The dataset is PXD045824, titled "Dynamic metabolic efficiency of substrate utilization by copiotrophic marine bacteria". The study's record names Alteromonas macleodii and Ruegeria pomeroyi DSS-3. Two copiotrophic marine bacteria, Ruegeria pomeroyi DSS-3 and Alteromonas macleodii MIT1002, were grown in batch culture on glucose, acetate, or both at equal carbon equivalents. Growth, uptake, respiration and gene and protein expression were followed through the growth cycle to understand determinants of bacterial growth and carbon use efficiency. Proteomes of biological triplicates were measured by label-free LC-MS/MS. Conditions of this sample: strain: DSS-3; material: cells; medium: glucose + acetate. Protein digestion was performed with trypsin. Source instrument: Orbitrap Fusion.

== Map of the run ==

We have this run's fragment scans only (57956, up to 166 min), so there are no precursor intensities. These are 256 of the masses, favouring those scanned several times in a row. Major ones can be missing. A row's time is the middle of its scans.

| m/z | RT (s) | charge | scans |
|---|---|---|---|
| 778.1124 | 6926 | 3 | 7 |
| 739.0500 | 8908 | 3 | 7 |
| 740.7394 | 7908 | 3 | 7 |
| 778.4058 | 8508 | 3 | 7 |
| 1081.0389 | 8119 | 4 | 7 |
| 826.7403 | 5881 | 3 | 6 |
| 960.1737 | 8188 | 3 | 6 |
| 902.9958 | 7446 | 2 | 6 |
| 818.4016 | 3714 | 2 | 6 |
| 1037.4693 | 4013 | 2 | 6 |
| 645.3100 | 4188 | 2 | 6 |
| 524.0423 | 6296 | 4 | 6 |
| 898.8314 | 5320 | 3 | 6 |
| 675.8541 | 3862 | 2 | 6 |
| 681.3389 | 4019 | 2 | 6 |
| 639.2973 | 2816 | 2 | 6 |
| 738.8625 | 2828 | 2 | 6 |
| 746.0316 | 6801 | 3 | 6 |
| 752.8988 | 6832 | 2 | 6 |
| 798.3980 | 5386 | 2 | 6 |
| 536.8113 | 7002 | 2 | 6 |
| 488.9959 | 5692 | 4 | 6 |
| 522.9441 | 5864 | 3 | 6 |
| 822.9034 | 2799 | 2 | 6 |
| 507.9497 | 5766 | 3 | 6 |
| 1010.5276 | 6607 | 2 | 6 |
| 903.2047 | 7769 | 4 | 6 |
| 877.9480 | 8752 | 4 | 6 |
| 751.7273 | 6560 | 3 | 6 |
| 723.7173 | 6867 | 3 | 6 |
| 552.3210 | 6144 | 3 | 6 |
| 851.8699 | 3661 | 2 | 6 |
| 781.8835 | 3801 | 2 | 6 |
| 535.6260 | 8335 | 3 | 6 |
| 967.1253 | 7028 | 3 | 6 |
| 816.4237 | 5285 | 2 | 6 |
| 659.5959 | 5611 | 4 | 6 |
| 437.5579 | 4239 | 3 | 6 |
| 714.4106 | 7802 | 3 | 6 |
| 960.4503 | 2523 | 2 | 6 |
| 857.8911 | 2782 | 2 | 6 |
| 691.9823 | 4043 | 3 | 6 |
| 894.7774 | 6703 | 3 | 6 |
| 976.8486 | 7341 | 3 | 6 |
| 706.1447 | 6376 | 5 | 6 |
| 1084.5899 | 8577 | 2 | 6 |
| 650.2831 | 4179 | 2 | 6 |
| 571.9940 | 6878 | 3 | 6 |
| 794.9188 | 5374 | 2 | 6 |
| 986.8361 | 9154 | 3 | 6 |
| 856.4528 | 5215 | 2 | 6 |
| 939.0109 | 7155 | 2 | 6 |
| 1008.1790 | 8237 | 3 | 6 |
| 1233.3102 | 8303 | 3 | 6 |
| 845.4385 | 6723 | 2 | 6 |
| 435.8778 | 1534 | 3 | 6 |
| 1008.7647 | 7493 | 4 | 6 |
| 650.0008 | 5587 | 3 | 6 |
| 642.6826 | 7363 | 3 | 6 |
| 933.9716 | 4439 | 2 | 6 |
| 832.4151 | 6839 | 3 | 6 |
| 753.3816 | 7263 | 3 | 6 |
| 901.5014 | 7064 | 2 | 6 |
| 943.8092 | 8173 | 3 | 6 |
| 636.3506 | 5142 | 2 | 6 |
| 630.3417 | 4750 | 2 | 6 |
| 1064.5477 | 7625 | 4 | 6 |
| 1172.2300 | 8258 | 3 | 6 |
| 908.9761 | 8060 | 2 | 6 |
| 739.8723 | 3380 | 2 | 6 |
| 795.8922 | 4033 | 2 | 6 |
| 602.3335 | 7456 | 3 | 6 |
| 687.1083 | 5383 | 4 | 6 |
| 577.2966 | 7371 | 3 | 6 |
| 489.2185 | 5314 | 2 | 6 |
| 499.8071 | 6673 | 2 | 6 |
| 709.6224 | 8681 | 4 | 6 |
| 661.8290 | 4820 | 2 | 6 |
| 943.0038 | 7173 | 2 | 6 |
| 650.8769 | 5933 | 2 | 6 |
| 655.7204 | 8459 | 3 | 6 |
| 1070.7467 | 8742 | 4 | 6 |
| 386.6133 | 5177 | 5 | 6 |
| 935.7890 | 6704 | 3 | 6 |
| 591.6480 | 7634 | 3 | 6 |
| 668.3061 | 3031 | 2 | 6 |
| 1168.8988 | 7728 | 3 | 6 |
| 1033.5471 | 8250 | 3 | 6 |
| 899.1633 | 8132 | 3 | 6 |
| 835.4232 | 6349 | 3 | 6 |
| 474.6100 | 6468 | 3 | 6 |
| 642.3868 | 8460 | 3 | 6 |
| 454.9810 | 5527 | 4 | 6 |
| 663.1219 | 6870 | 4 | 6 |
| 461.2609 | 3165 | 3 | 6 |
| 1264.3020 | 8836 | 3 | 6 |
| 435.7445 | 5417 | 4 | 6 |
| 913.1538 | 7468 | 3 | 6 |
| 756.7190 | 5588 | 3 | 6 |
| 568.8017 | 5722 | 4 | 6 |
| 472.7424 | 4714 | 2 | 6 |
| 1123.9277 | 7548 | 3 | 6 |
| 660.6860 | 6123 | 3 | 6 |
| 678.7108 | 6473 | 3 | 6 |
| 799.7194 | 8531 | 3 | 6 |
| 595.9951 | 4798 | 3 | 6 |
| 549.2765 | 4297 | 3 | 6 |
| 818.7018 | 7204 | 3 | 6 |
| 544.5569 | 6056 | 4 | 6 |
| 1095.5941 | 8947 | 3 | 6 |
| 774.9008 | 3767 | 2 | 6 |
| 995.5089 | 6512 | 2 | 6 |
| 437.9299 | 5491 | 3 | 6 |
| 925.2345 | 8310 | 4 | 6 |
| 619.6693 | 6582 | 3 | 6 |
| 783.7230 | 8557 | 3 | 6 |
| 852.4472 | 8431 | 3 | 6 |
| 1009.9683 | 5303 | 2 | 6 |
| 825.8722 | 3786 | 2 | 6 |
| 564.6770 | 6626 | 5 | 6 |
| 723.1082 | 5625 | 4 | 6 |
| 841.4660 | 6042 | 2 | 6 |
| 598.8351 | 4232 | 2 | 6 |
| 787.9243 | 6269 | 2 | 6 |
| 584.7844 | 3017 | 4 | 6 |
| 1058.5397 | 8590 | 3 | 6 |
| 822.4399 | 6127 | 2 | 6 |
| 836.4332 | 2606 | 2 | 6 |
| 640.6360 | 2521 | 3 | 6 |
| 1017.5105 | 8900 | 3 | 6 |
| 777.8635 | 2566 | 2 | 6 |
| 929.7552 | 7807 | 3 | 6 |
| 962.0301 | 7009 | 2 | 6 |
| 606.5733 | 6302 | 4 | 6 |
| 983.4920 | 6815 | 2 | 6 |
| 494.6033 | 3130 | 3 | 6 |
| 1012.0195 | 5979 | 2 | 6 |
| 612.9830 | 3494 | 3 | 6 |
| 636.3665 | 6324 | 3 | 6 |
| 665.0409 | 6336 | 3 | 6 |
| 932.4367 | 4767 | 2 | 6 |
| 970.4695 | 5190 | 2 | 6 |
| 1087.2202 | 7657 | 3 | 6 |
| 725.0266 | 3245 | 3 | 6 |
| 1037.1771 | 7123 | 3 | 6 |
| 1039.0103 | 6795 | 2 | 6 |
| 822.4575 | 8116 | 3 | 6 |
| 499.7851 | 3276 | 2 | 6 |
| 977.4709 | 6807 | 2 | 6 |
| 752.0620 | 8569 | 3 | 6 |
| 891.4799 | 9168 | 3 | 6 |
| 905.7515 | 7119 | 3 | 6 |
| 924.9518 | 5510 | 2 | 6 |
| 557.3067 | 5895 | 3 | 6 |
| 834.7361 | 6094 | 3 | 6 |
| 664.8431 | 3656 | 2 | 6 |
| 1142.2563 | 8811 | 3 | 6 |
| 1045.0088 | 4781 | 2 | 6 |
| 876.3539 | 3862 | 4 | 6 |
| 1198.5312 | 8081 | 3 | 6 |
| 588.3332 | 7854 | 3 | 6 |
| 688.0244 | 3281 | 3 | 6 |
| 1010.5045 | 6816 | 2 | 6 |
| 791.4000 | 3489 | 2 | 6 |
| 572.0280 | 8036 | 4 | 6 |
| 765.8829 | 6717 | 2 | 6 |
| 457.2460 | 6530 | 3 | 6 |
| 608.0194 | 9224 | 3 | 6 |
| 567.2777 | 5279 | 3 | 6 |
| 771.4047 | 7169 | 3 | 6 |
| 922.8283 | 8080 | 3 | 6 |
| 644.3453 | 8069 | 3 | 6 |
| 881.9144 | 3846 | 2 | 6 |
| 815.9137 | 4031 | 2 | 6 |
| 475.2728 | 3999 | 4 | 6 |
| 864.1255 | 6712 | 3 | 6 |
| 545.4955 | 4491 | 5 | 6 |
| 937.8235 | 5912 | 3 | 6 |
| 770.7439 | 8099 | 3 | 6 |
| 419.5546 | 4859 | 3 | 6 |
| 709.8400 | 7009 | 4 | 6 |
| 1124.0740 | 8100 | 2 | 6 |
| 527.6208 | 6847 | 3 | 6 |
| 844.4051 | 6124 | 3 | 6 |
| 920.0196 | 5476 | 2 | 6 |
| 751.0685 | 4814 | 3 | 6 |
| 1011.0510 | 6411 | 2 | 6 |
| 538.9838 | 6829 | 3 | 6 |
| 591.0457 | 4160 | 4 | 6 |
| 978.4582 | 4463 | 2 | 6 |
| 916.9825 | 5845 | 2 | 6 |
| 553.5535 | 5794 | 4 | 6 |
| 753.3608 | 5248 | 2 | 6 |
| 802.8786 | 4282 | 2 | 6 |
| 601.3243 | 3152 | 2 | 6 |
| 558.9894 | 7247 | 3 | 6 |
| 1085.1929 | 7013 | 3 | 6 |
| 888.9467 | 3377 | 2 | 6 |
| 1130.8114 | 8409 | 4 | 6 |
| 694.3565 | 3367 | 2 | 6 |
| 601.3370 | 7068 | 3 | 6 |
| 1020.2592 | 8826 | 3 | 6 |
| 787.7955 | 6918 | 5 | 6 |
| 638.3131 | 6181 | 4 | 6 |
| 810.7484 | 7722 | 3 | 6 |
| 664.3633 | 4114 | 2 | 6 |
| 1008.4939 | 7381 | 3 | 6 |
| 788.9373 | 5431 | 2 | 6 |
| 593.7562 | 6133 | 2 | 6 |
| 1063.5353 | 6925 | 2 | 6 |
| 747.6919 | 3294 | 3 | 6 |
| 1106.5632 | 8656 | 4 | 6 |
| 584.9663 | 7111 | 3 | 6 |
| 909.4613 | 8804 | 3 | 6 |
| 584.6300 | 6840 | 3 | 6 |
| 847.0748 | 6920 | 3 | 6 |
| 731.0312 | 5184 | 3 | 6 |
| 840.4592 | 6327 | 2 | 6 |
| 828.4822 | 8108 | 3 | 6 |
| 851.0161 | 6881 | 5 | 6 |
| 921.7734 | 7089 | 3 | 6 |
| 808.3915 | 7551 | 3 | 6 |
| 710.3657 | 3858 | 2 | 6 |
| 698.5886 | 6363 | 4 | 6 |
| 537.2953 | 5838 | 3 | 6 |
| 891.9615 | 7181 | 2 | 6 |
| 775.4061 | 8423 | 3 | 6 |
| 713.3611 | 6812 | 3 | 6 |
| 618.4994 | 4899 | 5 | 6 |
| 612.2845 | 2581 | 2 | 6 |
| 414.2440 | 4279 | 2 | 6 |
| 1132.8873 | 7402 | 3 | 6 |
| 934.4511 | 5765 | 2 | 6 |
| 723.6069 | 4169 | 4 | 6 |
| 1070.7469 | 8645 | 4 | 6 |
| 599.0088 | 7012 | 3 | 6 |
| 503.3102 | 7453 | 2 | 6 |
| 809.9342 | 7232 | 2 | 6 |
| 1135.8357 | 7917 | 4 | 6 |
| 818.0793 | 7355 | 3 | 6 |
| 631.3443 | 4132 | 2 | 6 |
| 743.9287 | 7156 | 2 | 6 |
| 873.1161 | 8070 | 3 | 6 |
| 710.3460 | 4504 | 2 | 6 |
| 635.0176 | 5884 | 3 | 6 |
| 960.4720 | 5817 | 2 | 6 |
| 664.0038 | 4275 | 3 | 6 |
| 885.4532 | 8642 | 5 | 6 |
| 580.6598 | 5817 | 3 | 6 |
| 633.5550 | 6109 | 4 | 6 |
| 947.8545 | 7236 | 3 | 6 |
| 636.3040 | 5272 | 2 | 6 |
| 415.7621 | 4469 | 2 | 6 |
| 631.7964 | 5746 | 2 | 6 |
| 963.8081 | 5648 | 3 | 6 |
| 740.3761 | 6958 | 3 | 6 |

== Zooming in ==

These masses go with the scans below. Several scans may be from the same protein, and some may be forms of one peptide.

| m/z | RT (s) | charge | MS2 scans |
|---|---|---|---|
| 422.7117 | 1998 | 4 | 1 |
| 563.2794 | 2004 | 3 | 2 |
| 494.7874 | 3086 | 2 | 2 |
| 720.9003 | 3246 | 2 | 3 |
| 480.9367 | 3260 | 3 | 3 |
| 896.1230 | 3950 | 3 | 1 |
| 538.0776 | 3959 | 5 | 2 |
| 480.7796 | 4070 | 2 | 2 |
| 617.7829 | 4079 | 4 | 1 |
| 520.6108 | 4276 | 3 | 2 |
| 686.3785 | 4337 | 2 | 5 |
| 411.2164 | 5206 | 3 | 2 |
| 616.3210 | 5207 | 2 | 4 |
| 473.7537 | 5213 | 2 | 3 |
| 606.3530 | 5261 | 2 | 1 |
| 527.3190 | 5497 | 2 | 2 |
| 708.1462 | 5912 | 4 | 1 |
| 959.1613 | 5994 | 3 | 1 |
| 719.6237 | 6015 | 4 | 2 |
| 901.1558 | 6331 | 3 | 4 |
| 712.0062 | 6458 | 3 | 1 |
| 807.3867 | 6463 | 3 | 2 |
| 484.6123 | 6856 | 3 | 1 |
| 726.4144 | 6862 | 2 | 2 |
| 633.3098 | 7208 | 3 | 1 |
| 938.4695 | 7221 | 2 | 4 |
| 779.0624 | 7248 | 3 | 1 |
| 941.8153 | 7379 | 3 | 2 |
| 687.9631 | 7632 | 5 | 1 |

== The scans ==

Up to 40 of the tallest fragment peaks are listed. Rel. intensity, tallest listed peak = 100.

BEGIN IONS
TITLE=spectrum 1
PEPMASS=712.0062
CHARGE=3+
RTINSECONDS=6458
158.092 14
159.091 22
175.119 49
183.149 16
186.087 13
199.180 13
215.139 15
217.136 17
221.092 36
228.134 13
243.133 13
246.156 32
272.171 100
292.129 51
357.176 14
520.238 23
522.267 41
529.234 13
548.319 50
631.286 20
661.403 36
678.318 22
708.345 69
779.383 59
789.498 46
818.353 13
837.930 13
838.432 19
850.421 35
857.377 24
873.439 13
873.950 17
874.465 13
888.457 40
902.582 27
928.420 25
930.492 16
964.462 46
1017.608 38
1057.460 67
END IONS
Fragment assignments: y1 +R 175.119; y2 +A 246.156; y4 +FE 522.267; y5 +W 708.345; y6 +A 779.383; y7 +A 850.421; y8 +N 964.462; b5 631.286; b7 +PE 857.377; b8 +A 928.420; b9 +E 1057.460; b9 2+ 529.234; b12 2+ +LNA 678.318; y1-NH3 158.092; a2 217.136; internal NA 186.087; internal EL-CO 215.139; internal LN 228.134; internal EL 243.133; internal ELN 357.176; Imm-W 159.091
Proposed sequence: MLDRDPEAELNAAWFEAR
Probability: 99%
Source protein: PUA domain-containing protein (SPO2520, Q5LQH0)
Probable second peptide in the scan: YGALDIKLPYLR (2+), giving b2 221.092; b3 292.129; b5 520.238; y4 548.319; y5 661.403; y6 789.498; y7 902.582; y8 1017.608

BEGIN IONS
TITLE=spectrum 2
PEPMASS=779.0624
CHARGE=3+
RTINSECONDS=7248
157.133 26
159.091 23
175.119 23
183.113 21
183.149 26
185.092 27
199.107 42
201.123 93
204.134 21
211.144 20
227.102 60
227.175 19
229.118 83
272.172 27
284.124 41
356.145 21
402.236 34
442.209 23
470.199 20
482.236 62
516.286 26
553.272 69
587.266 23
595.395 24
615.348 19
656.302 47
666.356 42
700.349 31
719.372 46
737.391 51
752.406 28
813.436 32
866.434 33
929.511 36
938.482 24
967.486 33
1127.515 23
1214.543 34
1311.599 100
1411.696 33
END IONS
Fragment assignments: y2 +GK 204.134; y4 +PT 402.236; y6 +VN 615.348; y7 +H 752.406; y8 +W 938.482; y13 1411.696; b2 +EV 229.118; b17 2+ 967.486; a2 201.123; internal PEG 284.124; Imm-W 159.091
Proposed sequence: EVLPEGWLSADTVWHVNPTGK
Probability: 90%
Source protein: S-adenosylmethionine synthase (metK, Q5LLL2)
Probable second peptide in the scan: ALSEADILLVPSC[+57.0215]TEALAGYSR (3+), giving y1 175.119; y4 482.236; y5 553.272; b6 587.266; y6 666.356; b7 700.349; y7 737.391; b8 813.436; y8 866.434; y10 1127.515; y11 1214.543; y12 1311.599

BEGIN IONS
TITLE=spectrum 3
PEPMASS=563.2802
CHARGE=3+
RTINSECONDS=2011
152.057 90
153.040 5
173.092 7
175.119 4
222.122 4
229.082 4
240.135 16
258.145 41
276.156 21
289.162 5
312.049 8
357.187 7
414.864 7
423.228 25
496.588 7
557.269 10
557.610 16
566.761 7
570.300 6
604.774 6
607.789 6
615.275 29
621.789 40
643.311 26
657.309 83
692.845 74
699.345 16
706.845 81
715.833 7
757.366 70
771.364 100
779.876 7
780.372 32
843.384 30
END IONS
Fragment assignments: y2 +EK 276.156; y7 2+ 423.228; y12 3+ 496.588; b3 +AER 357.187; b5 +EE 615.275; b7 +VE 843.384; b9 2+ +NR 557.269; b10 2+ +E 621.789; b11 2+ +A 657.309; b12 2+ +V 706.845; b13 2+ +E 771.364; y2-H2O 258.145; a2 173.092; parent-NH3 3+ 557.610
Proposed sequence: AEREEVENREAVEK
Probability: 99%
Source protein: Branched-chain amino acid ABC transporter, ATP-binding protein (SPO3295, Q5LNB7)

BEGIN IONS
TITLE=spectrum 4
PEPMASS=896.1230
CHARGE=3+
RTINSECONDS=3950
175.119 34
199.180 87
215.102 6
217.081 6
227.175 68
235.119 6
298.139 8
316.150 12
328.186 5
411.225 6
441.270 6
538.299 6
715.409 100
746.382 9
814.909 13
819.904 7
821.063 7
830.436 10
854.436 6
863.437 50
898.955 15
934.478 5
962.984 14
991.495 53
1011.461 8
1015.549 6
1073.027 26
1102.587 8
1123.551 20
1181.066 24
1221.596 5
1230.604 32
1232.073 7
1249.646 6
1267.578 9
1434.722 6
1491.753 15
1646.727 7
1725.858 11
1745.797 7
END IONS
Fragment assignments: y1 +R 175.119; y6 715.409; y7 +D 830.436; y9 +GK 1015.549; y10 +S 1102.587; y11 +F 1249.646; y14 +GGA 1434.722; y15 +G 1491.753; y15 2+ 746.382; y16 2+ +H 814.909; y17 +P 1725.858; y17 2+ 863.437; y18 2+ +A 898.955; y19 2+ +A 934.478; y20 2+ +G 962.984; y21 2+ +G 991.495; y22 2+ +Y 1073.027; y23 2+ +T 1123.551; y24 2+ +D 1181.066; y25 2+ +V 1230.604; b2 +II 227.175; b4 +VD 441.270; y17-H2O 2+ 854.436; y25-H2O 2+ 1221.596; a2 199.180; internal VD 215.102; internal DT 217.081; internal PH 235.119; internal VDT-H2O 298.139; internal VDT 316.150; internal IVD 328.186
Proposed sequence: IIVDTYGGAAPHGGGAFSGKDPTKVDR
Probability: 99%
Source protein: S-adenosylmethionine synthase (metK, Q5LLL2)

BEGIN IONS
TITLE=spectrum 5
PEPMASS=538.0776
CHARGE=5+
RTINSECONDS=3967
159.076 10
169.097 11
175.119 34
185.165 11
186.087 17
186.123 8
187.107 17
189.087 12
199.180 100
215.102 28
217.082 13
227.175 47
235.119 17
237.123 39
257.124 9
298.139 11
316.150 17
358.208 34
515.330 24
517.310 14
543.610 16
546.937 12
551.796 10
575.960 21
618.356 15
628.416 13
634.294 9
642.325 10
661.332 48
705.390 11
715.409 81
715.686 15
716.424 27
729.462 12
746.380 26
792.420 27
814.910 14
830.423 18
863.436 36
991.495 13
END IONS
Same neutral mass as scan 4, in a different charge state and at about the same time. The peaks in common include that scan's b2, y1, y6, y15 2+, y16 2+, y17 2+ and y21 2+.
Fragment assignments: y1 +R 175.119; y4 +KVD 517.310; y5 +T 618.356; y6 +P 715.409; y6 2+ 358.208; y10 2+ 551.796; y15 2+ 746.380; y16 2+ +H 814.910; y16 3+ 543.610; y17 2+ +P 863.436; y17 3+ 575.960; y20 3+ +GAA 642.325; y21 2+ +G 991.495; y21 3+ 661.332; y22 3+ +Y 715.686; b2 +II 227.175; a2 199.180; internal AP 169.097; internal GGA 186.087; internal GK 186.123; internal VD-CO 187.107; internal DT-CO 189.087; internal VD 215.102; internal DT 217.082; internal PH 235.119; internal GGAA 257.124; internal VDT-H2O 298.139; internal VDT 316.150
Proposed sequence: IIVDTYGGAAPHGGGAFSGKDPTKVDR
Probability: 99%
Source protein: S-adenosylmethionine synthase (metK, Q5LLL2)

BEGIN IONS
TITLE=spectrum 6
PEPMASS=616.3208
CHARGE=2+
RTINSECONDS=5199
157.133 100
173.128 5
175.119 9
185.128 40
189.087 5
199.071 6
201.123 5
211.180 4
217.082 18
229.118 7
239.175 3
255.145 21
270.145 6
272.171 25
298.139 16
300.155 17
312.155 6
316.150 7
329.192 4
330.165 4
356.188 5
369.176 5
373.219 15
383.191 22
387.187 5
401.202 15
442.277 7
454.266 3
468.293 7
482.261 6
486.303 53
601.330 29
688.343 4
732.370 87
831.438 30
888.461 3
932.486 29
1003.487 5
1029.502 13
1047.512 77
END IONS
Fragment assignments: y1 +R 175.119; y2 +P 272.171; y3 +T 373.219; y4 +L 486.303; y5 +D 601.330; y6 +M 732.370; y7 +V 831.438; y8 +T 932.486; y9 +D 1047.512; b2 +AI 185.128; b3 +D 300.155; b4 +T 401.202; y2-NH3 255.145; y3-NH3 356.188; y4-H2O 468.293; y9-H2O 1029.502; b4-H2O 383.191; b5-H2O 482.261; a2 157.133; internal TV-CO 173.128; internal DT-CO 189.087; internal DT-H2O 199.071; internal TV 201.123; internal DT 217.082; internal ID 229.118; internal DTV-H2O 298.139; internal IDT-H2O 312.155; internal DTV 316.150; internal IDT 330.165
Proposed sequence: AIDTVMDLTPR
Probability: 99%
Source protein: S-adenosylmethionine synthase (metK, Q5LLL2)

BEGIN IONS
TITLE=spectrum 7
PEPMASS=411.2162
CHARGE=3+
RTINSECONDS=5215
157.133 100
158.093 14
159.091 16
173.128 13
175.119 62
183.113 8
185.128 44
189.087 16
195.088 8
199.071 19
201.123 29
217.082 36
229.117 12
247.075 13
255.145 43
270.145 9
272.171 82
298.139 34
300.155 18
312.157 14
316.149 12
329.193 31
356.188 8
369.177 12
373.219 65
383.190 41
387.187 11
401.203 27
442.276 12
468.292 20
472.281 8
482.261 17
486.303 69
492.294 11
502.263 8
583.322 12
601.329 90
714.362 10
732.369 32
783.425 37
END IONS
The same neutral mass as scan 6, at another charge and at about the same time. The peaks in common include scan 6's b3, b4, y1, y2, y3, y4, y5 and y6.
Fragment assignments: y1 +R 175.119; y2 +P 272.171; y3 +T 373.219; y4 +L 486.303; y5 +D 601.329; y6 +M 732.369; b2 +AI 185.128; b3 +D 300.155; b4 +T 401.203; y1-NH3 158.093; y2-NH3 255.145; y4-H2O 468.292; y5-H2O 583.322; y6-H2O 714.362; b4-H2O 383.190; b5-H2O 482.261; a2 157.133; internal TV-CO 173.128; internal TV-H2O 183.113; internal DT-CO 189.087; internal DT-H2O 199.071; internal TV 201.123; internal DT 217.082; internal ID 229.117; internal MD 247.075; internal DTV-H2O 298.139; internal DTV 316.149
Proposed sequence: AIDTVMDLTPR
Probability: 99%
Source protein: S-adenosylmethionine synthase (metK, Q5LLL2)

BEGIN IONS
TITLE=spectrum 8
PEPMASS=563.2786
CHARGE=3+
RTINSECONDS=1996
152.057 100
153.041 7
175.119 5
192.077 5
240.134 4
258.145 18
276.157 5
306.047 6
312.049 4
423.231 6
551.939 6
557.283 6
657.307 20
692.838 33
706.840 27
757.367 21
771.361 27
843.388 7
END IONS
Same precursor as scan 3 and at about the same time. The peaks in common include that scan's b7, b11 2+, b12 2+, b13 2+, y2 and y7 2+.
Fragment assignments: y2 +EK 276.157; y7 2+ 423.231; b7 843.388; b11 2+ 657.307; b12 2+ +V 706.840; b13 2+ +E 771.361; y2-H2O 258.145; parent-H2O 3+ 557.283
Proposed sequence: AEREEVENREAVEK
Probability: 90%
Source protein: Branched-chain amino acid ABC transporter, ATP-binding protein (SPO3295, Q5LNB7)

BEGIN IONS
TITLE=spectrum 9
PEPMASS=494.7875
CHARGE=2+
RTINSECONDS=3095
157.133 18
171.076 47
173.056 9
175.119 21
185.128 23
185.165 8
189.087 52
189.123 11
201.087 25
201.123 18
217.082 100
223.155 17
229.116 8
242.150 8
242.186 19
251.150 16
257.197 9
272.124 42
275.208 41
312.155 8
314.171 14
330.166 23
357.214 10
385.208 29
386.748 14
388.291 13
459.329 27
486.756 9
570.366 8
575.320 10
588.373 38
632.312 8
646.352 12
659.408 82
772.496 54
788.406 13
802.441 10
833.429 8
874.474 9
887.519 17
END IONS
Fragment assignments: y2 +KK 275.208; y3 +L 388.291; y4 +A 459.329; y5 +E 588.373; y6 +A 659.408; y7 +L 772.496; y7 2+ 386.748; y8 +D 887.519; b2 +TD 217.082; b3 +L 330.166; y2-H2O 257.197; y5-H2O 570.366; b3-H2O 312.155; a2 189.087; internal LA-CO 157.133; internal LA 185.128; internal AE 201.087; internal DL-CO 201.123; internal DL 229.116; internal LK 242.186; internal AEA 272.124; internal LAE 314.171; internal LAEA 385.208
Proposed sequence: TDLAEALKK
Probability: 99%
Source protein: S-adenosylmethionine synthase (metK, Q5LLL2)

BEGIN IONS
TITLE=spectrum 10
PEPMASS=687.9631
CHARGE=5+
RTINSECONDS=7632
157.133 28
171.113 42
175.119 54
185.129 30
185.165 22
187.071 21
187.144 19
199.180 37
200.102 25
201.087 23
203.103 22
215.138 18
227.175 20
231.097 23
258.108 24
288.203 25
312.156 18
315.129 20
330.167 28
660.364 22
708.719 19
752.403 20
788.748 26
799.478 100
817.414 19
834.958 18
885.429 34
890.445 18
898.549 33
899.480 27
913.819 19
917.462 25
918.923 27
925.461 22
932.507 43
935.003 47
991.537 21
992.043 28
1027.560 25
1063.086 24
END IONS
Fragment assignments: y1 +R 175.119; y14 2+ 834.958; y15 2+ +E 899.480; y16 2+ +A 935.003; y17 2+ +L 991.537; y19 3+ +AA 708.719; b2 +VA 171.113; b9 885.429; b8-H2O 752.403; internal AEG 258.108; internal QAD 315.129; y17 2+ isotope 992.043
Proposed sequence: VAEGTLQADVAQEAALAEFDRIHEALSTPVKR
Probability: 90%
Source protein: ATPase, AFG1 family (SPO3819, Q5LLV2)

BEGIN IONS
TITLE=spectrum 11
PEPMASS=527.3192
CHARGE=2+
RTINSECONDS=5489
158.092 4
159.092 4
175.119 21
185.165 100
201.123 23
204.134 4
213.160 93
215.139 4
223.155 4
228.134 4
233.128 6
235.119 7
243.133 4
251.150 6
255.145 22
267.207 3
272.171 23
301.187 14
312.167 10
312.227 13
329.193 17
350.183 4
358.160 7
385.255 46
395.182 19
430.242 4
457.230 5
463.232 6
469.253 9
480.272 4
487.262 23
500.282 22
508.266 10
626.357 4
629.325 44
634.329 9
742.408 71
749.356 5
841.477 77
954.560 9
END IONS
Fragment assignments: y1 +R 175.119; y2 +P 272.171; y3 +I 385.255; y4 +D 500.282; y5 +E 629.325; y6 +L 742.408; y7 +V 841.477; y8 +L 954.560; b2 +VL 213.160; b3 +V 312.227; y1-NH3 158.092; y2-NH3 255.145; a2 185.165; internal LE-CO 215.139; internal LE 243.133; internal LED 358.160; internal VLED 457.230
Proposed sequence: VLVLEDIPR
Probability: 99%
Source protein: ATPase, AFG1 family (SPO3819, Q5LLV2)
Probable second peptide in the scan: WAHLPVEDFGTPGR (3+), giving y3 329.193; b3 395.182; y4 430.242; y5 487.262; b4 508.266; y6 634.329; y7 749.356

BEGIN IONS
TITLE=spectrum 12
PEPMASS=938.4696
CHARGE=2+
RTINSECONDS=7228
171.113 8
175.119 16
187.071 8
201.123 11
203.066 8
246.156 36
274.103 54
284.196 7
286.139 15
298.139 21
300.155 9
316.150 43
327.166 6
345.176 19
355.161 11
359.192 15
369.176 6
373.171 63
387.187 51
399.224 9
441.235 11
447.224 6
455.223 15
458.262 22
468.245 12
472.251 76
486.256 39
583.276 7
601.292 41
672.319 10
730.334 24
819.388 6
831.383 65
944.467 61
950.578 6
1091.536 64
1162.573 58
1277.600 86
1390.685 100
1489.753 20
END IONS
Fragment assignments: y1 +R 175.119; y2 +A 246.156; y4 +PE 472.251; y5 +E 601.292; y6 +E 730.334; y7 +T 831.383; y8 +L 944.467; y9 +F 1091.536; y10 +A 1162.573; y11 +D 1277.600; y12 +L 1390.685; y13 +V 1489.753; b2 +IS 201.123; b3 +D 316.150; b4 +A 387.187; b5 +V 486.256; y4-NH3 455.223; b3-H2O 298.139; b4-H2O 369.176; b5-H2O 468.245; a4 359.192; a5 458.262; internal AV 171.113; internal DA 187.071; internal SD 203.066; internal SDA 274.103; internal AVL 284.196; internal DAV 286.139; internal LDA 300.155; internal SDAV 373.171; internal DAVL 399.224; internal LDAF 447.224
Proposed sequence: ISDAVLDAFLTEEPEAR
Probability: 99%
Source protein: S-adenosylmethionine synthase (metK, Q5LLL2)

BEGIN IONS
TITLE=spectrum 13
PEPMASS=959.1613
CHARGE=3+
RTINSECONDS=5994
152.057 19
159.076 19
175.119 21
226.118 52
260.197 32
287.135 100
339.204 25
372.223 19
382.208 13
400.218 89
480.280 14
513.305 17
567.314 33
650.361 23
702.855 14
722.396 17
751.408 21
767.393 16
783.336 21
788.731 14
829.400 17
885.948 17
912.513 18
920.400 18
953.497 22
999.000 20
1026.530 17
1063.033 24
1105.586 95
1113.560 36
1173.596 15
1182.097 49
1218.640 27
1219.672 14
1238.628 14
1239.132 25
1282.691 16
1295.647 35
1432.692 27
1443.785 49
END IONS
Fragment assignments: y2 +LK 260.197; y4 +GY 480.280; y5 +S 567.314; y7 +AE 767.393; y10 +PQL 1105.586; y13 +PQL 1443.785; y13 2+ 722.396; y20 2+ 1063.033; y21 2+ +T 1113.560; y22 2+ +H 1182.097; y23 2+ +I 1238.628; b2 +SA 159.076; b3 +Q 287.135; b4 +L 400.218; b5 +I 513.305; b6 +H 650.361; b7 +T 751.408; b10 +GFA 1026.530; b13 +GPD 1295.647; b14 +H 1432.692; b16 2+ +PQ 829.400; b17 2+ +L 885.948; b4-H2O 382.208; a4 372.223; internal PQ 226.118; internal PQL 339.204; y23 2+ isotope 1239.132
Proposed sequence: SAQLIHTGFAGPDHPQLPQLAESGYLK
Probability: 99%
Source protein: PUA domain-containing protein (SPO2520, Q5LQH0)

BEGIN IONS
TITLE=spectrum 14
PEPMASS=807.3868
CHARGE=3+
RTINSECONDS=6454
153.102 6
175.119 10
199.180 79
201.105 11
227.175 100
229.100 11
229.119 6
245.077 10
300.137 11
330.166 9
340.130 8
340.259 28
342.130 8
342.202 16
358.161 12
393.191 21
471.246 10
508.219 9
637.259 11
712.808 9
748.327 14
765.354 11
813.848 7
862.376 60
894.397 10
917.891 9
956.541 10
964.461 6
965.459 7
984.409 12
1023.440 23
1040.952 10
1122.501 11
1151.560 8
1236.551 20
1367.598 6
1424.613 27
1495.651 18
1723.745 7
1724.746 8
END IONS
Fragment assignments: y1 +R 175.119; y3 +MS 393.191; y4 +D 508.219; y5 +E 637.259; y6 +K 765.354; y7 +E 894.397; y8 +E 1023.440; y9 +V 1122.501; y10 +N 1236.551; y11 +M 1367.598; y12 +G 1424.613; y12 2+ 712.808; y13 +A 1495.651; y13 2+ 748.327; y14 2+ +M 813.848; y15 +P 1723.745; y15 2+ 862.376; y17 2+ +DE 984.409; y18 2+ +L 1040.952; b2 +LL 227.175; b3 +L 340.259; y16-H2O 2+ 917.891; a2 199.180; internal PM-CO 201.105; internal PM 229.100; internal LD 229.119; internal DE 245.077; internal PMA 300.137; internal DEP 342.130; internal LLD 342.202; internal LDE 358.161; internal LLDE 471.246; y15 isotope 1724.746
Proposed sequence: LLLLDEPMAGMNVEEKEDMSR
Probability: 99%
Source protein: Branched-chain amino acid ABC transporter, ATP-binding protein (SPO3295, Q5LNB7)

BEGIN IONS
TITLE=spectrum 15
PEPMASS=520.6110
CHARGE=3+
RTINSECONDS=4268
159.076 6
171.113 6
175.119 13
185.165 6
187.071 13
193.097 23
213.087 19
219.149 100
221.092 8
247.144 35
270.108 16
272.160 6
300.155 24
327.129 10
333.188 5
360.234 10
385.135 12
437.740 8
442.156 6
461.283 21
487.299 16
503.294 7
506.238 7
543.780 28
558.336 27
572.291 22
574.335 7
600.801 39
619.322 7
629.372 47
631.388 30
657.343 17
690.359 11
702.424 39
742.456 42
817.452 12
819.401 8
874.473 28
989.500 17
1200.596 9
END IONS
Fragment assignments: y4 461.283; y6 +GL 631.388; y7 +A 702.424; y8 +D 817.452; y9 +G 874.473; y9 2+ 437.740; y10 +D 989.500; y11 2+ +P 543.780; y12 2+ +G 572.291; y13 2+ +G 600.801; y14 2+ +I 657.343; b2 +FV 247.144; b13 1200.596; a2 219.149; internal TG 159.076; internal IG 171.113; internal PD 213.087; internal GPD 270.108; internal GLT 272.160; internal GGPD 327.129; internal PDGD 385.135
Proposed sequence: FVIGGPDGDAGLTGRK
Probability: 99%
Source protein: S-adenosylmethionine synthase (metK, Q5LLL2)
Probable second peptide in the scan: DAILAAGGVVR (2+), giving y1 175.119; b2 187.071; b3 300.155; y5 487.299; y6 558.336; y7 629.372; y8 742.456

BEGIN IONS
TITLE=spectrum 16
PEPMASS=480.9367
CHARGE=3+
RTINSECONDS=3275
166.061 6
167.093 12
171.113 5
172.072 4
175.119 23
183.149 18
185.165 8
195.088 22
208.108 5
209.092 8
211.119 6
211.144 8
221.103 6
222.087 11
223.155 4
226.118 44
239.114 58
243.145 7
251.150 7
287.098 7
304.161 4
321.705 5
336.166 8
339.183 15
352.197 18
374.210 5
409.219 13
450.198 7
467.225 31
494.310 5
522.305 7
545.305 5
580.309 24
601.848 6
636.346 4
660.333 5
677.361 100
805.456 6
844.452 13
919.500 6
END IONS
Fragment assignments: y1 +R 175.119; y2 +E 304.161; y3 +Y 467.225; y4 +I 580.309; y5 +P 677.361; y5 2+ 339.183; y6 +K 805.456; y7 +N 919.500; y9 2+ +GL 545.305; y10 2+ +L 601.848; b2 +TH 239.114; b3 +L 352.197; b4 +G 409.219; b5 +L 522.305; b6 +N 636.346; y3-NH3 450.198; y5-NH3 660.333; b2-H2O 221.103; b7-NH3 2+ 374.210; a2 211.119; a5 494.310; internal LG 171.113; internal PI-CO 183.149; internal PI 211.144; internal HL-CO 223.155; internal NK 243.145; internal HL 251.150
Proposed sequence: THLGLNKPIYER
Probability: 99%
Source protein: S-adenosylmethionine synthase (metK, Q5LLL2)

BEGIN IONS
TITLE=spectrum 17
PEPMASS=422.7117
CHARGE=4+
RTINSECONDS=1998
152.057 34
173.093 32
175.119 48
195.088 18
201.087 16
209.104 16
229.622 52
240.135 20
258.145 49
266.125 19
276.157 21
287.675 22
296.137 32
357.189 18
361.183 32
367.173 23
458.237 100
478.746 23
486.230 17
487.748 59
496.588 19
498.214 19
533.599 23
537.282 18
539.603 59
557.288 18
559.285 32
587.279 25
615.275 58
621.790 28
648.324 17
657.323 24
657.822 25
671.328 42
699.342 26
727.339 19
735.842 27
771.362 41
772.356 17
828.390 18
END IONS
The same neutral mass as scan 3, at another charge and at about the same time. Recurring here: that scan's b3, b5, b10 2+, b13 2+, y2 and y12 3+.
Fragment assignments: y2 +EK 276.157; y8 2+ 487.748; y9 2+ +V 537.282; y12 3+ +REE 496.588; y13 3+ +E 539.603; b2 +AE 201.087; b3 +R 357.189; b4 +E 486.230; b5 +E 615.275; b10 2+ 621.790; b13 2+ +AVE 771.362; y2-H2O 258.145; y5-H2O 557.288; y8-H2O 2+ 478.746; y11-H2O 2+ 657.323; a2 173.093; a5 587.279; y11-H2O 2+ isotope 657.822
Proposed sequence: AEREEVENREAVEK
Probability: 99%
Source protein: Branched-chain amino acid ABC transporter, ATP-binding protein (SPO3295, Q5LNB7)
Probable second peptide in the scan: MTGHAPDTPADR (3+), giving y1 175.119; y3 361.183; y4 458.237; b5 498.214; y5 559.285

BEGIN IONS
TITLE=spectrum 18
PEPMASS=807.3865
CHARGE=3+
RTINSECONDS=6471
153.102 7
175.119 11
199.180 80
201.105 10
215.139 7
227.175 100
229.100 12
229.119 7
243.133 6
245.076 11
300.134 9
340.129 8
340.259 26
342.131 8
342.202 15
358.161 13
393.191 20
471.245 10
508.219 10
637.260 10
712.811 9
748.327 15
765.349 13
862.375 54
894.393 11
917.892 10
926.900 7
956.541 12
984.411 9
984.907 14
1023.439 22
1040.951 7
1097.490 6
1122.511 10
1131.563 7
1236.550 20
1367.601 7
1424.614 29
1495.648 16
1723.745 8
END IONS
Same precursor as scan 14 and at about the same time. Shared peaks include scan 14's y12, y12 2+, y13, y13 2+, y15, y15 2+, y17 2+ and y18 2+.
Fragment assignments: y1 +R 175.119; y3 +MS 393.191; y4 +D 508.219; y5 +E 637.260; y6 +K 765.349; y7 +E 894.393; y8 +E 1023.439; y9 +V 1122.511; y10 +N 1236.550; y11 +M 1367.601; y12 +G 1424.614; y12 2+ 712.811; y13 +A 1495.648; y13 2+ 748.327; y15 +PM 1723.745; y15 2+ 862.375; y16 2+ +E 926.900; y17 2+ +D 984.411; y18 2+ +L 1040.951; y19 2+ +L 1097.490; b2 +LL 227.175; b3 +L 340.259; y16-H2O 2+ 917.892; a2 199.180; internal PM-CO 201.105; internal PM 229.100; internal LD 229.119; internal DE 245.076; internal DEP 342.131; internal LLD 342.202; internal LDE 358.161; internal LLDE 471.245; y17 2+ isotope 984.907
Proposed sequence: LLLLDEPMAGMNVEEKEDMSR
Probability: 99%
Source protein: Branched-chain amino acid ABC transporter, ATP-binding protein (SPO3295, Q5LNB7)

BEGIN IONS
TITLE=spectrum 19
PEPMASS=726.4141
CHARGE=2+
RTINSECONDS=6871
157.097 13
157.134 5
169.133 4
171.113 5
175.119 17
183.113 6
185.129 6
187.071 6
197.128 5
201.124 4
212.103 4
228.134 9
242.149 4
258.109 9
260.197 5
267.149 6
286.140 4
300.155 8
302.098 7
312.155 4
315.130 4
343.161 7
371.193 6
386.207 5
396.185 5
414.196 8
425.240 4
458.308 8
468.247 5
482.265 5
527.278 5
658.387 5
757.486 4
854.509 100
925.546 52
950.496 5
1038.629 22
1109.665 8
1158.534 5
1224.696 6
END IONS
Fragment assignments: y1 +R 175.119; y4 +AVI 458.308; y6 +AE 658.387; y8 +PV 854.509; y9 +A 925.546; y10 +L 1038.629; y11 +A 1109.665; y12 +D 1224.696; b2 +GV 157.097; b3 +A 228.134; b4 +D 343.161; b5 +A 414.196; b6 +L 527.278; b5-H2O 396.185; internal AL-CO 157.134; internal PV-CO 169.133; internal VA 171.113; internal AL 185.129; internal AD 187.071; internal PV 197.128; internal ADA 258.109; internal VAD 286.140; internal DAL 300.155; internal ADAL 371.193; internal PVAEA 468.247
Proposed sequence: GVADALAPVAEAVIR
Probability: 99%
Source protein: ATPase, AFG1 family (SPO3819, Q5LLV2)

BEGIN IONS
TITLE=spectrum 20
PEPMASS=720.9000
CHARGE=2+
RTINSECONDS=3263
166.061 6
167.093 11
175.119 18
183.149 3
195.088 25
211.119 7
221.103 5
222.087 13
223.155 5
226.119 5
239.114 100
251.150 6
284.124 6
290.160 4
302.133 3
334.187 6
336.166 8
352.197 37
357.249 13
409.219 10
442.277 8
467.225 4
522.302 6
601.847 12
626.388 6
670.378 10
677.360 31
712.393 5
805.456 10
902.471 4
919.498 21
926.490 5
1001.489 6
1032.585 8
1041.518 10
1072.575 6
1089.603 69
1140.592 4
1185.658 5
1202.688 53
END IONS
Same neutral mass as scan 16, at another charge and at about the same time. The peaks in common include that scan's b4, b5, y1, y3, y5, y6, y7 and y10 2+.
Fragment assignments: y1 +R 175.119; y3 +YE 467.225; y5 +PI 677.360; y6 +K 805.456; y7 +N 919.498; y8 +L 1032.585; y9 +G 1089.603; y10 +L 1202.688; y10 2+ 601.847; y11 2+ +H 670.378; b2 +TH 239.114; b3 +L 352.197; b4 +G 409.219; b5 +L 522.302; y7-NH3 902.471; y9-NH3 1072.575; y10-NH3 1185.658; b2-H2O 221.103; b3-H2O 334.187; a2 211.119; parent-NH3 2+ 712.393; internal HL-CO 223.155; internal HL 251.150
Proposed sequence: THLGLNKPIYER
Probability: 99%
Source protein: S-adenosylmethionine synthase (metK, Q5LLL2)

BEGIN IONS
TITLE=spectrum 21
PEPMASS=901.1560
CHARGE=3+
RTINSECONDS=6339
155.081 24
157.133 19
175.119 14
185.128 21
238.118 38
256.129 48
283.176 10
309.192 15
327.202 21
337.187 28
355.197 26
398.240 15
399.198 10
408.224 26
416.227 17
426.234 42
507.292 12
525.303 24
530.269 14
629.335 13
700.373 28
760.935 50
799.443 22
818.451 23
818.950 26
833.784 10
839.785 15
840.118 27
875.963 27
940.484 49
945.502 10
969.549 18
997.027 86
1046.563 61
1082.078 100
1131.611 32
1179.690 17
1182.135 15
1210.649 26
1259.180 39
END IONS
Fragment assignments: y1 +R 175.119; y4 +PGS 416.227; y5 +N 530.269; y6 +V 629.335; y7 +A 700.373; y8 +V 799.443; y10 +GL 969.549; y12 +PL 1179.690; y15 2+ +NRA 760.935; y16 2+ +D 818.451; y17 2+ +D 875.963; y18 2+ +E 940.484; y19 2+ +L 997.027; y20 2+ +V 1046.563; y21 2+ +A 1082.078; y22 2+ +V 1131.611; y23 2+ +T 1182.135; y24 2+ +G 1210.649; y25 2+ +P 1259.180; y25 3+ 839.785; b2 +IA 185.128; y4-NH3 399.198; a2 157.133; internal PG 155.081; internal PGT-H2O 238.118; internal PGT 256.129; internal PGTV 355.197; internal PGTVA 426.234; internal PGTVAV 525.303; y16 2+ isotope 818.950; y25 3+ isotope 840.118
Proposed sequence: IAPGTVAVLEDDNRAPLGLVAVNPGSR
Probability: 99%
Source protein: PUA domain-containing protein (SPO2520, Q5LQH0)

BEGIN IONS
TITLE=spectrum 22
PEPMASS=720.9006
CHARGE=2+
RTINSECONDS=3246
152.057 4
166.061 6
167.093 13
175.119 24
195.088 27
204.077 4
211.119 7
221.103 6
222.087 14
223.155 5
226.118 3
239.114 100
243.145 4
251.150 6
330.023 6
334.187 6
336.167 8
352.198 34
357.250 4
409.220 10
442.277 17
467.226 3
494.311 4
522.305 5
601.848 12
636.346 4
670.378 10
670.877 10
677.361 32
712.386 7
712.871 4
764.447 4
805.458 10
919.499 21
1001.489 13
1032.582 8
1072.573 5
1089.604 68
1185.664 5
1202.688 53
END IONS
The same precursor as scan 20 and at about the same time. Recurring here: scan 20's y5, y6, y7, y8, y9, y10, y10 2+ and y11 2+.
Fragment assignments: y1 +R 175.119; y3 +YE 467.226; y5 +PI 677.361; y6 +K 805.458; y7 +N 919.499; y8 +L 1032.582; y9 +G 1089.604; y10 +L 1202.688; y10 2+ 601.848; y11 2+ +H 670.378; b2 +TH 239.114; b3 +L 352.198; b4 +G 409.220; b5 +L 522.305; b6 +N 636.346; b7 +K 764.447; y9-NH3 1072.573; y10-NH3 1185.664; b2-H2O 221.103; b3-H2O 334.187; a2 211.119; a5 494.311; parent-NH3 2+ 712.386; internal HL-CO 223.155; internal NK 243.145; internal HL 251.150; y11 2+ isotope 670.877
Proposed sequence: THLGLNKPIYER
Probability: 99%
Source protein: S-adenosylmethionine synthase (metK, Q5LLL2)

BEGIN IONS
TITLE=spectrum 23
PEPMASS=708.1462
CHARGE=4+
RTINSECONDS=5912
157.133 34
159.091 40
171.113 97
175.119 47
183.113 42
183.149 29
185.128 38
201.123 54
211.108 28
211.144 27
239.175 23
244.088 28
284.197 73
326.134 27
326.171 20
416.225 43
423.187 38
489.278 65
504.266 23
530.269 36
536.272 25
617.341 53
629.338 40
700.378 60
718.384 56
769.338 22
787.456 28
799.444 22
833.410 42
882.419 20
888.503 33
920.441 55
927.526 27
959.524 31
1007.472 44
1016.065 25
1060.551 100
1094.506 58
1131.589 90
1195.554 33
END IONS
Compared with scan 21, this peptide measures about 128.11 Da heavier. Shared peaks include scan 21's y1, y4, y5, y6, y7 and y8.
Fragment assignments: y1 +R 175.119; y4 +PGS 416.225; y5 +N 530.269; y6 +V 629.338; y7 +A 700.378; y8 +V 799.444; b19 2+ 959.524; b20 2+ +L 1016.065; internal AVL 284.197
Proposed sequence: KIAPGTVAVLEDDNRAPLGLVAVNPGSR
Probability: 90%
Source protein: PUA domain-containing protein (SPO2520, Q5LQH0)
Probable second peptide in the scan: EVDPLMGWTSSSDTQSQVR (3+), giving y4 489.278; y5 617.341; y6 718.384; y7 833.410; y8 920.441; y9 1007.472; y10 1094.506; y11 1195.554

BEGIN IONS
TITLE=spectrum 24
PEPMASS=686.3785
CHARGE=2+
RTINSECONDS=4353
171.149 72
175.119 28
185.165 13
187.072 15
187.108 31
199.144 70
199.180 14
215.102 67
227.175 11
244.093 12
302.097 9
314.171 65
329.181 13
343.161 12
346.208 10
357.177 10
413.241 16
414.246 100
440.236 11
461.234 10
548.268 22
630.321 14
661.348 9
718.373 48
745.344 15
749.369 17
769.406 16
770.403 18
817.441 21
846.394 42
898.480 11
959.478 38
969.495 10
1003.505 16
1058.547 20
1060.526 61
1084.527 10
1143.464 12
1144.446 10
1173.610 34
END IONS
Fragment assignments: y3 +QAK 346.208; y4 +D 461.234; y5 +S 548.268; y6 +L 661.348; y7 +G 718.373; y8 +V 817.441; y10 +GE 1003.505; y11 +G 1060.526; y12 +I 1173.610; b2 +VV 199.144; y3-NH3 329.181; a2 171.149; internal GGE 244.093; internal GGEV 343.161; internal IGGE 357.177
Proposed sequence: VVIGGEVGLSDQAK
Probability: 99%
Source protein: S-adenosylmethionine synthase (metK, Q5LLL2)

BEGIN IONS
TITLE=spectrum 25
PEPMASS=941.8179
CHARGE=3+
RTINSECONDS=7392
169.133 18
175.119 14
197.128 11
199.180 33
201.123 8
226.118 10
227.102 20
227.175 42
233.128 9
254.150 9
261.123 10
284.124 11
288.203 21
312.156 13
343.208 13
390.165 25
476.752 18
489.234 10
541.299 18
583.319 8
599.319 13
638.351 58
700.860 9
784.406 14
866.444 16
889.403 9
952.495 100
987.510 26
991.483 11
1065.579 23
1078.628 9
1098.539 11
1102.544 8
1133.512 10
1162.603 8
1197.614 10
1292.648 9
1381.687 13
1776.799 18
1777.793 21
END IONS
Fragment assignments: y1 +R 175.119; y3 +PA 343.208; y6 +GQA 599.319; y8 +GQ 784.406; y10 +PA 952.495; y10 2+ 476.752; y11 +L 1065.579; y14 +GC[+57.0215]V 1381.687; b8 583.319; b13 1098.539; b14 +V 1197.614; internal PAG 226.118
Proposed sequence: AALAGAGAATVDEVLMGC[+57.0215]VLPAGQGQAPAR as its M+1 isotope
Probability: 90%
Source protein: Acetyl-CoA C-acetyltransferase (SPO3408, Q5LN04)

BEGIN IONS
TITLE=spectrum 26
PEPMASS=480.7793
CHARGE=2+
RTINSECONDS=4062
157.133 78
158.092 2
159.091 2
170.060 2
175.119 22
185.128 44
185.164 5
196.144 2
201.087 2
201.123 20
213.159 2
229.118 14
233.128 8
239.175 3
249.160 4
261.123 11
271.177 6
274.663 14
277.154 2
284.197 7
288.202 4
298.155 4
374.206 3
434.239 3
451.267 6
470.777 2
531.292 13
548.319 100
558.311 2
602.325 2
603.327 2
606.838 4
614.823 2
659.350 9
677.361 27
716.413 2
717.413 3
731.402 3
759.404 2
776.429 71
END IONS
Fragment assignments: y1 +R 175.119; y2 +I 288.202; y3 +Y 451.267; y4 +P 548.319; y4 2+ 274.663; y5 +E 677.361; y6 +V 776.429; b2 +AI 185.128; b3 +V 284.197; y1-NH3 158.092; y2-NH3 271.177; y3-NH3 434.239; y4-NH3 531.292; y5-H2O 659.350; y6-NH3 759.404; a2 157.133; internal IV-CO 185.164; internal VE-CO 201.123; internal IV 213.159; internal VE 229.118; internal PY-CO 233.128; internal YI-CO 249.160; internal PY 261.123; internal YI 277.154; internal PYI 374.206
Proposed sequence: AIVEPYIR
Probability: 99%
Source protein: S-adenosylmethionine synthase (metK, Q5LLL2)

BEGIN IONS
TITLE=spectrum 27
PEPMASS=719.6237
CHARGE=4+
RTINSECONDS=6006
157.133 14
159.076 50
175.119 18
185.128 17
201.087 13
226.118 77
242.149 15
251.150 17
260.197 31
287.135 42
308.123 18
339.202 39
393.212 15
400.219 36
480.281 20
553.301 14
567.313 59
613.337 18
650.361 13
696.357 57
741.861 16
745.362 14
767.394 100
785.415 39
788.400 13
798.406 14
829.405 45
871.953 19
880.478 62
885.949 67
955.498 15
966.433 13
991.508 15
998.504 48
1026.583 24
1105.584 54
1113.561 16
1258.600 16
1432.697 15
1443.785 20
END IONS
Same neutral mass as scan 13, in a different charge state and at about the same time. Shared peaks include scan 13's b17 2+, y2, y4, y5, y7, y10, y13 and y21 2+.
Fragment assignments: y2 +LK 260.197; y4 +GY 480.281; y5 +S 567.313; y6 +E 696.357; y7 +A 767.394; y8 +L 880.478; y10 +PQ 1105.584; y10 2+ 553.301; y13 +PQL 1443.785; y21 2+ 1113.561; y22 3+ +H 788.400; b2 +SA 159.076; b3 +Q 287.135; b4 +L 400.219; b6 +IH 650.361; b9 +TGF 955.498; b14 1432.697; b16 2+ +PQ 829.405; b17 2+ +L 885.949; b19 2+ +PQ 998.504; y9-NH3 991.508; internal LA-CO 157.133; internal LA 185.128; internal AE 201.087; internal PQ 226.118; internal QL 242.149; internal IH 251.150; internal SGY 308.123; internal PQL 339.202
Proposed sequence: SAQLIHTGFAGPDHPQLPQLAESGYLK
Probability: 99%
Source protein: PUA domain-containing protein (SPO2520, Q5LQH0)

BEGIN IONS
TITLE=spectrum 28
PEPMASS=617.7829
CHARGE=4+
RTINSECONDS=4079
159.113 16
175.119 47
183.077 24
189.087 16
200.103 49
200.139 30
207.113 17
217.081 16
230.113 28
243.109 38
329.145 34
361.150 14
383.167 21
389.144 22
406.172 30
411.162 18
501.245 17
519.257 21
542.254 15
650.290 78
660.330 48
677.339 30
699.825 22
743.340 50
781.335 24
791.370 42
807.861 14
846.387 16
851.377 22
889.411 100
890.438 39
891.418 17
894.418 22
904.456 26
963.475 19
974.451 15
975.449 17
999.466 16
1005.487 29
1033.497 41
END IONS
Fragment assignments: y1 +R 175.119; y5 677.339; y7 +PD 889.411; y9 2+ +GH 542.254; y11 2+ +SE 650.290; y12 2+ +V 699.825; y13 2+ +S 743.340; y14 2+ +E 807.861; y15 2+ +S 851.377; b2 +QN 243.109; b3 +Y 406.172; b4 +I 519.257; y3-NH3 2+ 217.081; b3-NH3 389.144; b4-H2O 501.245; internal TS 189.087; internal SEGH 411.162
Proposed sequence: QNYIFTSESVSEGHPDKVC[+57.0215]DR
Probability: 99%
Source protein: S-adenosylmethionine synthase (metK, Q5LLL2)
Probable second peptide in the scan: AQELMGEDLAR (2+), giving b2 200.103; b3 329.145; y6 660.330; y7 791.370; y8 904.456; y9 1033.497

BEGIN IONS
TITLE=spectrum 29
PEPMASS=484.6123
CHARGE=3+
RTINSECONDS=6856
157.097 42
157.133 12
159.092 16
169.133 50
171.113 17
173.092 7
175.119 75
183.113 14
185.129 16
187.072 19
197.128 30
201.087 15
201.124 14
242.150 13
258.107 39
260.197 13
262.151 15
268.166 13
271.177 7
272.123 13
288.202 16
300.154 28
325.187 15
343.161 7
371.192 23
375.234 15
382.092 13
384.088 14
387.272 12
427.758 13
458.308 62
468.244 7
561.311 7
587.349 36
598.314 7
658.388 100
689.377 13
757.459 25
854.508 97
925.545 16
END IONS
The same neutral mass as scan 19, at another charge and at about the same time. Recurring here: scan 19's b2, b4, y1, y4, y6, y8 and y9.
Fragment assignments: y1 +R 175.119; y2 +I 288.202; y3 +V 387.272; y4 +A 458.308; y5 +E 587.349; y6 +A 658.388; y7 +V 757.459; y8 +P 854.508; y8 2+ 427.758; y9 +A 925.545; b2 +GV 157.097; b4 +AD 343.161; b7 +ALA 598.314; y2-NH3 271.177; internal AL-CO 157.133; internal PV-CO 169.133; internal VA 171.113; internal AE-CO 173.092; internal AL 185.129; internal AD 187.072; internal PV 197.128; internal AE 201.087; internal ADA 258.107; internal APV 268.166; internal AEA 272.123; internal DAL 300.154; internal ADAL 371.192; internal PVAEA 468.244
Proposed sequence: GVADALAPVAEAVIR
Probability: 99%
Source protein: ATPase, AFG1 family (SPO3819, Q5LLV2)

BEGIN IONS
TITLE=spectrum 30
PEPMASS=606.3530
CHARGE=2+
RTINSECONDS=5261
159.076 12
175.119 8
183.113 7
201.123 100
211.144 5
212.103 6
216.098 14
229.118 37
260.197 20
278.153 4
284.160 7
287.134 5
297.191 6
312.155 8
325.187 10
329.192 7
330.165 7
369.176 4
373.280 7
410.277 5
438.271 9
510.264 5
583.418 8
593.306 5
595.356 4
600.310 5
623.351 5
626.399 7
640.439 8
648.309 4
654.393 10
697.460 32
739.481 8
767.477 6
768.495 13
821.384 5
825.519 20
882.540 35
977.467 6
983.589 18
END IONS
Fragment assignments: y2 +LK 260.197; y3 +I 373.280; y5 +PL 583.418; y6 +G 640.439; y7 +G 697.460; y8 +A 768.495; y9 +G 825.519; y10 +G 882.540; y11 +T 983.589; b2 +DL 229.118; b3 +T 330.165; b3-H2O 312.155; b4-H2O 369.176; a2 201.123; internal TG 159.076; internal PL 211.144; internal GGP 212.103; internal TGG 216.098; internal TGGA 287.134; internal GGPL 325.187
Proposed sequence: DLTGGAGGPLILK
Probability: 99%
Source protein: ATPase, AFG1 family (SPO3819, Q5LLV2)

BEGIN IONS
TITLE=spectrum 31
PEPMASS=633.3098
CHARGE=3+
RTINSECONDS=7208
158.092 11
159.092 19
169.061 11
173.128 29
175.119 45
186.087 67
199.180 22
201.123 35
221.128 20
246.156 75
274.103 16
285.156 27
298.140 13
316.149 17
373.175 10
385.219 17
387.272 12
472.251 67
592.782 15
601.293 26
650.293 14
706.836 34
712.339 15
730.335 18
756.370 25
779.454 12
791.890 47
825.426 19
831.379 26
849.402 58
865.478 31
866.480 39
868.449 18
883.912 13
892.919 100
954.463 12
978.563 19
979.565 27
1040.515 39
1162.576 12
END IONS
Compared with scan 12, the neutral mass is about 21.98 Da heavier. Recurring here: that scan's b3, y1, y2, y4, y5, y6, y7 and y10.
Fragment assignments: y1 +R 175.119; y2 +A 246.156; y4 +PE 472.251; y5 +E 601.293; y6 +E 730.335; y7 +T 831.379; y10 +AFL 1162.576; y11 2+ +D[+21.9819] 650.293; y12 2+ +L 706.836; y13 2+ +V 756.370; y14 2+ +A 791.890; y15 2+ +D 849.402; y16 2+ +S 892.919; b2 +IS 201.123; b3 +D 316.149; y1-NH3 158.092; y16-H2O 2+ 883.912; b3-H2O 298.140; a2 173.128; internal SDA 274.103
Proposed sequence: ISDAVLDAFLTEEPEAR + a sodium ion in place of a proton (+21.982 Da) (site open)
Probability: 90%
Source protein: S-adenosylmethionine synthase (metK, Q5LLL2)

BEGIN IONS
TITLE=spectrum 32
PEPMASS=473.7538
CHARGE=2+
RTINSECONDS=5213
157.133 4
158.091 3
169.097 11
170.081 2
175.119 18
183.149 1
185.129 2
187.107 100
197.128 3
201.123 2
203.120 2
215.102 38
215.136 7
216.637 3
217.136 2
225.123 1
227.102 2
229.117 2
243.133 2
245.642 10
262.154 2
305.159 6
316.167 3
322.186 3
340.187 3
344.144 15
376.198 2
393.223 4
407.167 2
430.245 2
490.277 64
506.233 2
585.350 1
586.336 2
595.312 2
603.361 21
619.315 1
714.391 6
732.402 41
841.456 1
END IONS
Fragment assignments: y1 +R 175.119; y2 +F 322.186; y3 +A 393.223; y4 +P 490.277; y4 2+ 245.642; y5 +L 603.361; y6 +E 732.402; b2 +DV 215.102; b3 +E 344.144; y1-NH3 158.091; y2-NH3 305.159; y3-NH3 376.198; y5-NH3 586.336; y6-H2O 714.391; a2 187.107; internal PA 169.097; internal VE-CO 201.123; internal EL-H2O 225.123; internal VE 229.117; internal EL 243.133; internal PAF 316.167; internal ELP 340.187
Proposed sequence: DVELPAFR
Probability: 99%
Source protein: ATPase, AFG1 family (SPO3819, Q5LLV2)

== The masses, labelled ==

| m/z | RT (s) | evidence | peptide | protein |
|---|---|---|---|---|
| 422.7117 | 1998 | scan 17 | AEREEVENREAVEK | Branched-chain amino acid ABC transporter, ATP-binding protein (Q5LNB7) |
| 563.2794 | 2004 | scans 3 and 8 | AEREEVENREAVEK | Branched-chain amino acid ABC transporter, ATP-binding protein (Q5LNB7) |
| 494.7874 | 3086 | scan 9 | TDLAEALKK | metK |
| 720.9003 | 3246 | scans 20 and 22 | THLGLNKPIYER | metK |
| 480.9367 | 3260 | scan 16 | THLGLNKPIYER | metK |
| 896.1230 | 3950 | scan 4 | IIVDTYGGAAPHGGGAFSGKDPTKVDR | metK |
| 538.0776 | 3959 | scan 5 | IIVDTYGGAAPHGGGAFSGKDPTKVDR | metK |
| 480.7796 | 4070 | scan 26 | AIVEPYIR | metK |
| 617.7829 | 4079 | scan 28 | QNYIFTSESVSEGHPDKVC[+57.0215]DR | metK |
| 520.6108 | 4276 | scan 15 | FVIGGPDGDAGLTGRK | metK |
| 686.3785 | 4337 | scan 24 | VVIGGEVGLSDQAK | metK |
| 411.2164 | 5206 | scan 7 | AIDTVMDLTPR | metK |
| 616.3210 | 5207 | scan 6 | AIDTVMDLTPR | metK |
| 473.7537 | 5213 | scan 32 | DVELPAFR | ATPase, AFG1 family (Q5LLV2) |
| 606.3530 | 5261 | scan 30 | DLTGGAGGPLILK | ATPase, AFG1 family (Q5LLV2) |
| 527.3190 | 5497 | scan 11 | VLVLEDIPR | ATPase, AFG1 family (Q5LLV2) |
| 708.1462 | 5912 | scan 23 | KIAPGTVAVLEDDNRAPLGLVAVNPGSR | PUA domain-containing protein (Q5LQH0) |
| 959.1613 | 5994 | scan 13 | SAQLIHTGFAGPDHPQLPQLAESGYLK | PUA domain-containing protein (Q5LQH0) |
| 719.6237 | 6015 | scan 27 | SAQLIHTGFAGPDHPQLPQLAESGYLK | PUA domain-containing protein (Q5LQH0) |
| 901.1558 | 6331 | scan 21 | IAPGTVAVLEDDNRAPLGLVAVNPGSR | PUA domain-containing protein (Q5LQH0) |
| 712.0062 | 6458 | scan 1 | MLDRDPEAELNAAWFEAR | PUA domain-containing protein (Q5LQH0) |
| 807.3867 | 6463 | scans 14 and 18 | LLLLDEPMAGMNVEEKEDMSR | Branched-chain amino acid ABC transporter, ATP-binding protein (Q5LNB7) |
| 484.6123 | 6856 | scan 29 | GVADALAPVAEAVIR | ATPase, AFG1 family (Q5LLV2) |
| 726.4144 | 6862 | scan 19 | GVADALAPVAEAVIR | ATPase, AFG1 family (Q5LLV2) |
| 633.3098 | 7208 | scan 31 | ISDAVLDAFLTEEPEAR and a sodium ion in place of a proton (+21.982 Da), position not fixed by the fragments | metK |
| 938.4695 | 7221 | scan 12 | ISDAVLDAFLTEEPEAR | metK |
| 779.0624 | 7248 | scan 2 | EVLPEGWLSADTVWHVNPTGK | metK |
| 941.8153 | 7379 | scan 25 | AALAGAGAATVDEVLMGC[+57.0215]VLPAGQGQAPAR as its M+1 isotope | Acetyl-CoA C-acetyltransferase (Q5LN04) |
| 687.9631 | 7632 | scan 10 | VAEGTLQADVAQEAALAEFDRIHEALSTPVKR | ATPase, AFG1 family (Q5LLV2) |

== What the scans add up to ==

- Scans 1, 13, 21, 23 and 27: 4 peptides of PUA domain-containing protein (SPO2520, Q5LQH0). These scans cover residues 44-71, 76-93 and 371-397 of its 403 residues.
- Scans 2, 4, 5, 6, 7, 9, 12, 15, 16, 20, 22, 24, 26, 28 and 31: 10 peptides of S-adenosylmethionine synthase (metK, Q5LLL2). These scans cover residues 4-41, 53-66, 209-280, 336-346, 350-361 and 383-391 of its 393 residues.
- Scans 3, 8, 14, 17 and 18: 2 peptides of Branched-chain amino acid ABC transporter, ATP-binding protein (SPO3295, Q5LNB7). These scans cover residues 160-173 and 211-231 of its 294 residues.
- Scans 10, 11, 19, 29, 30 and 32: 5 peptides of ATPase, AFG1 family (SPO3819, Q5LLV2). These scans cover residues 12-43, 106-120, 227-239, 244-251 and 281-289 of its 353 residues.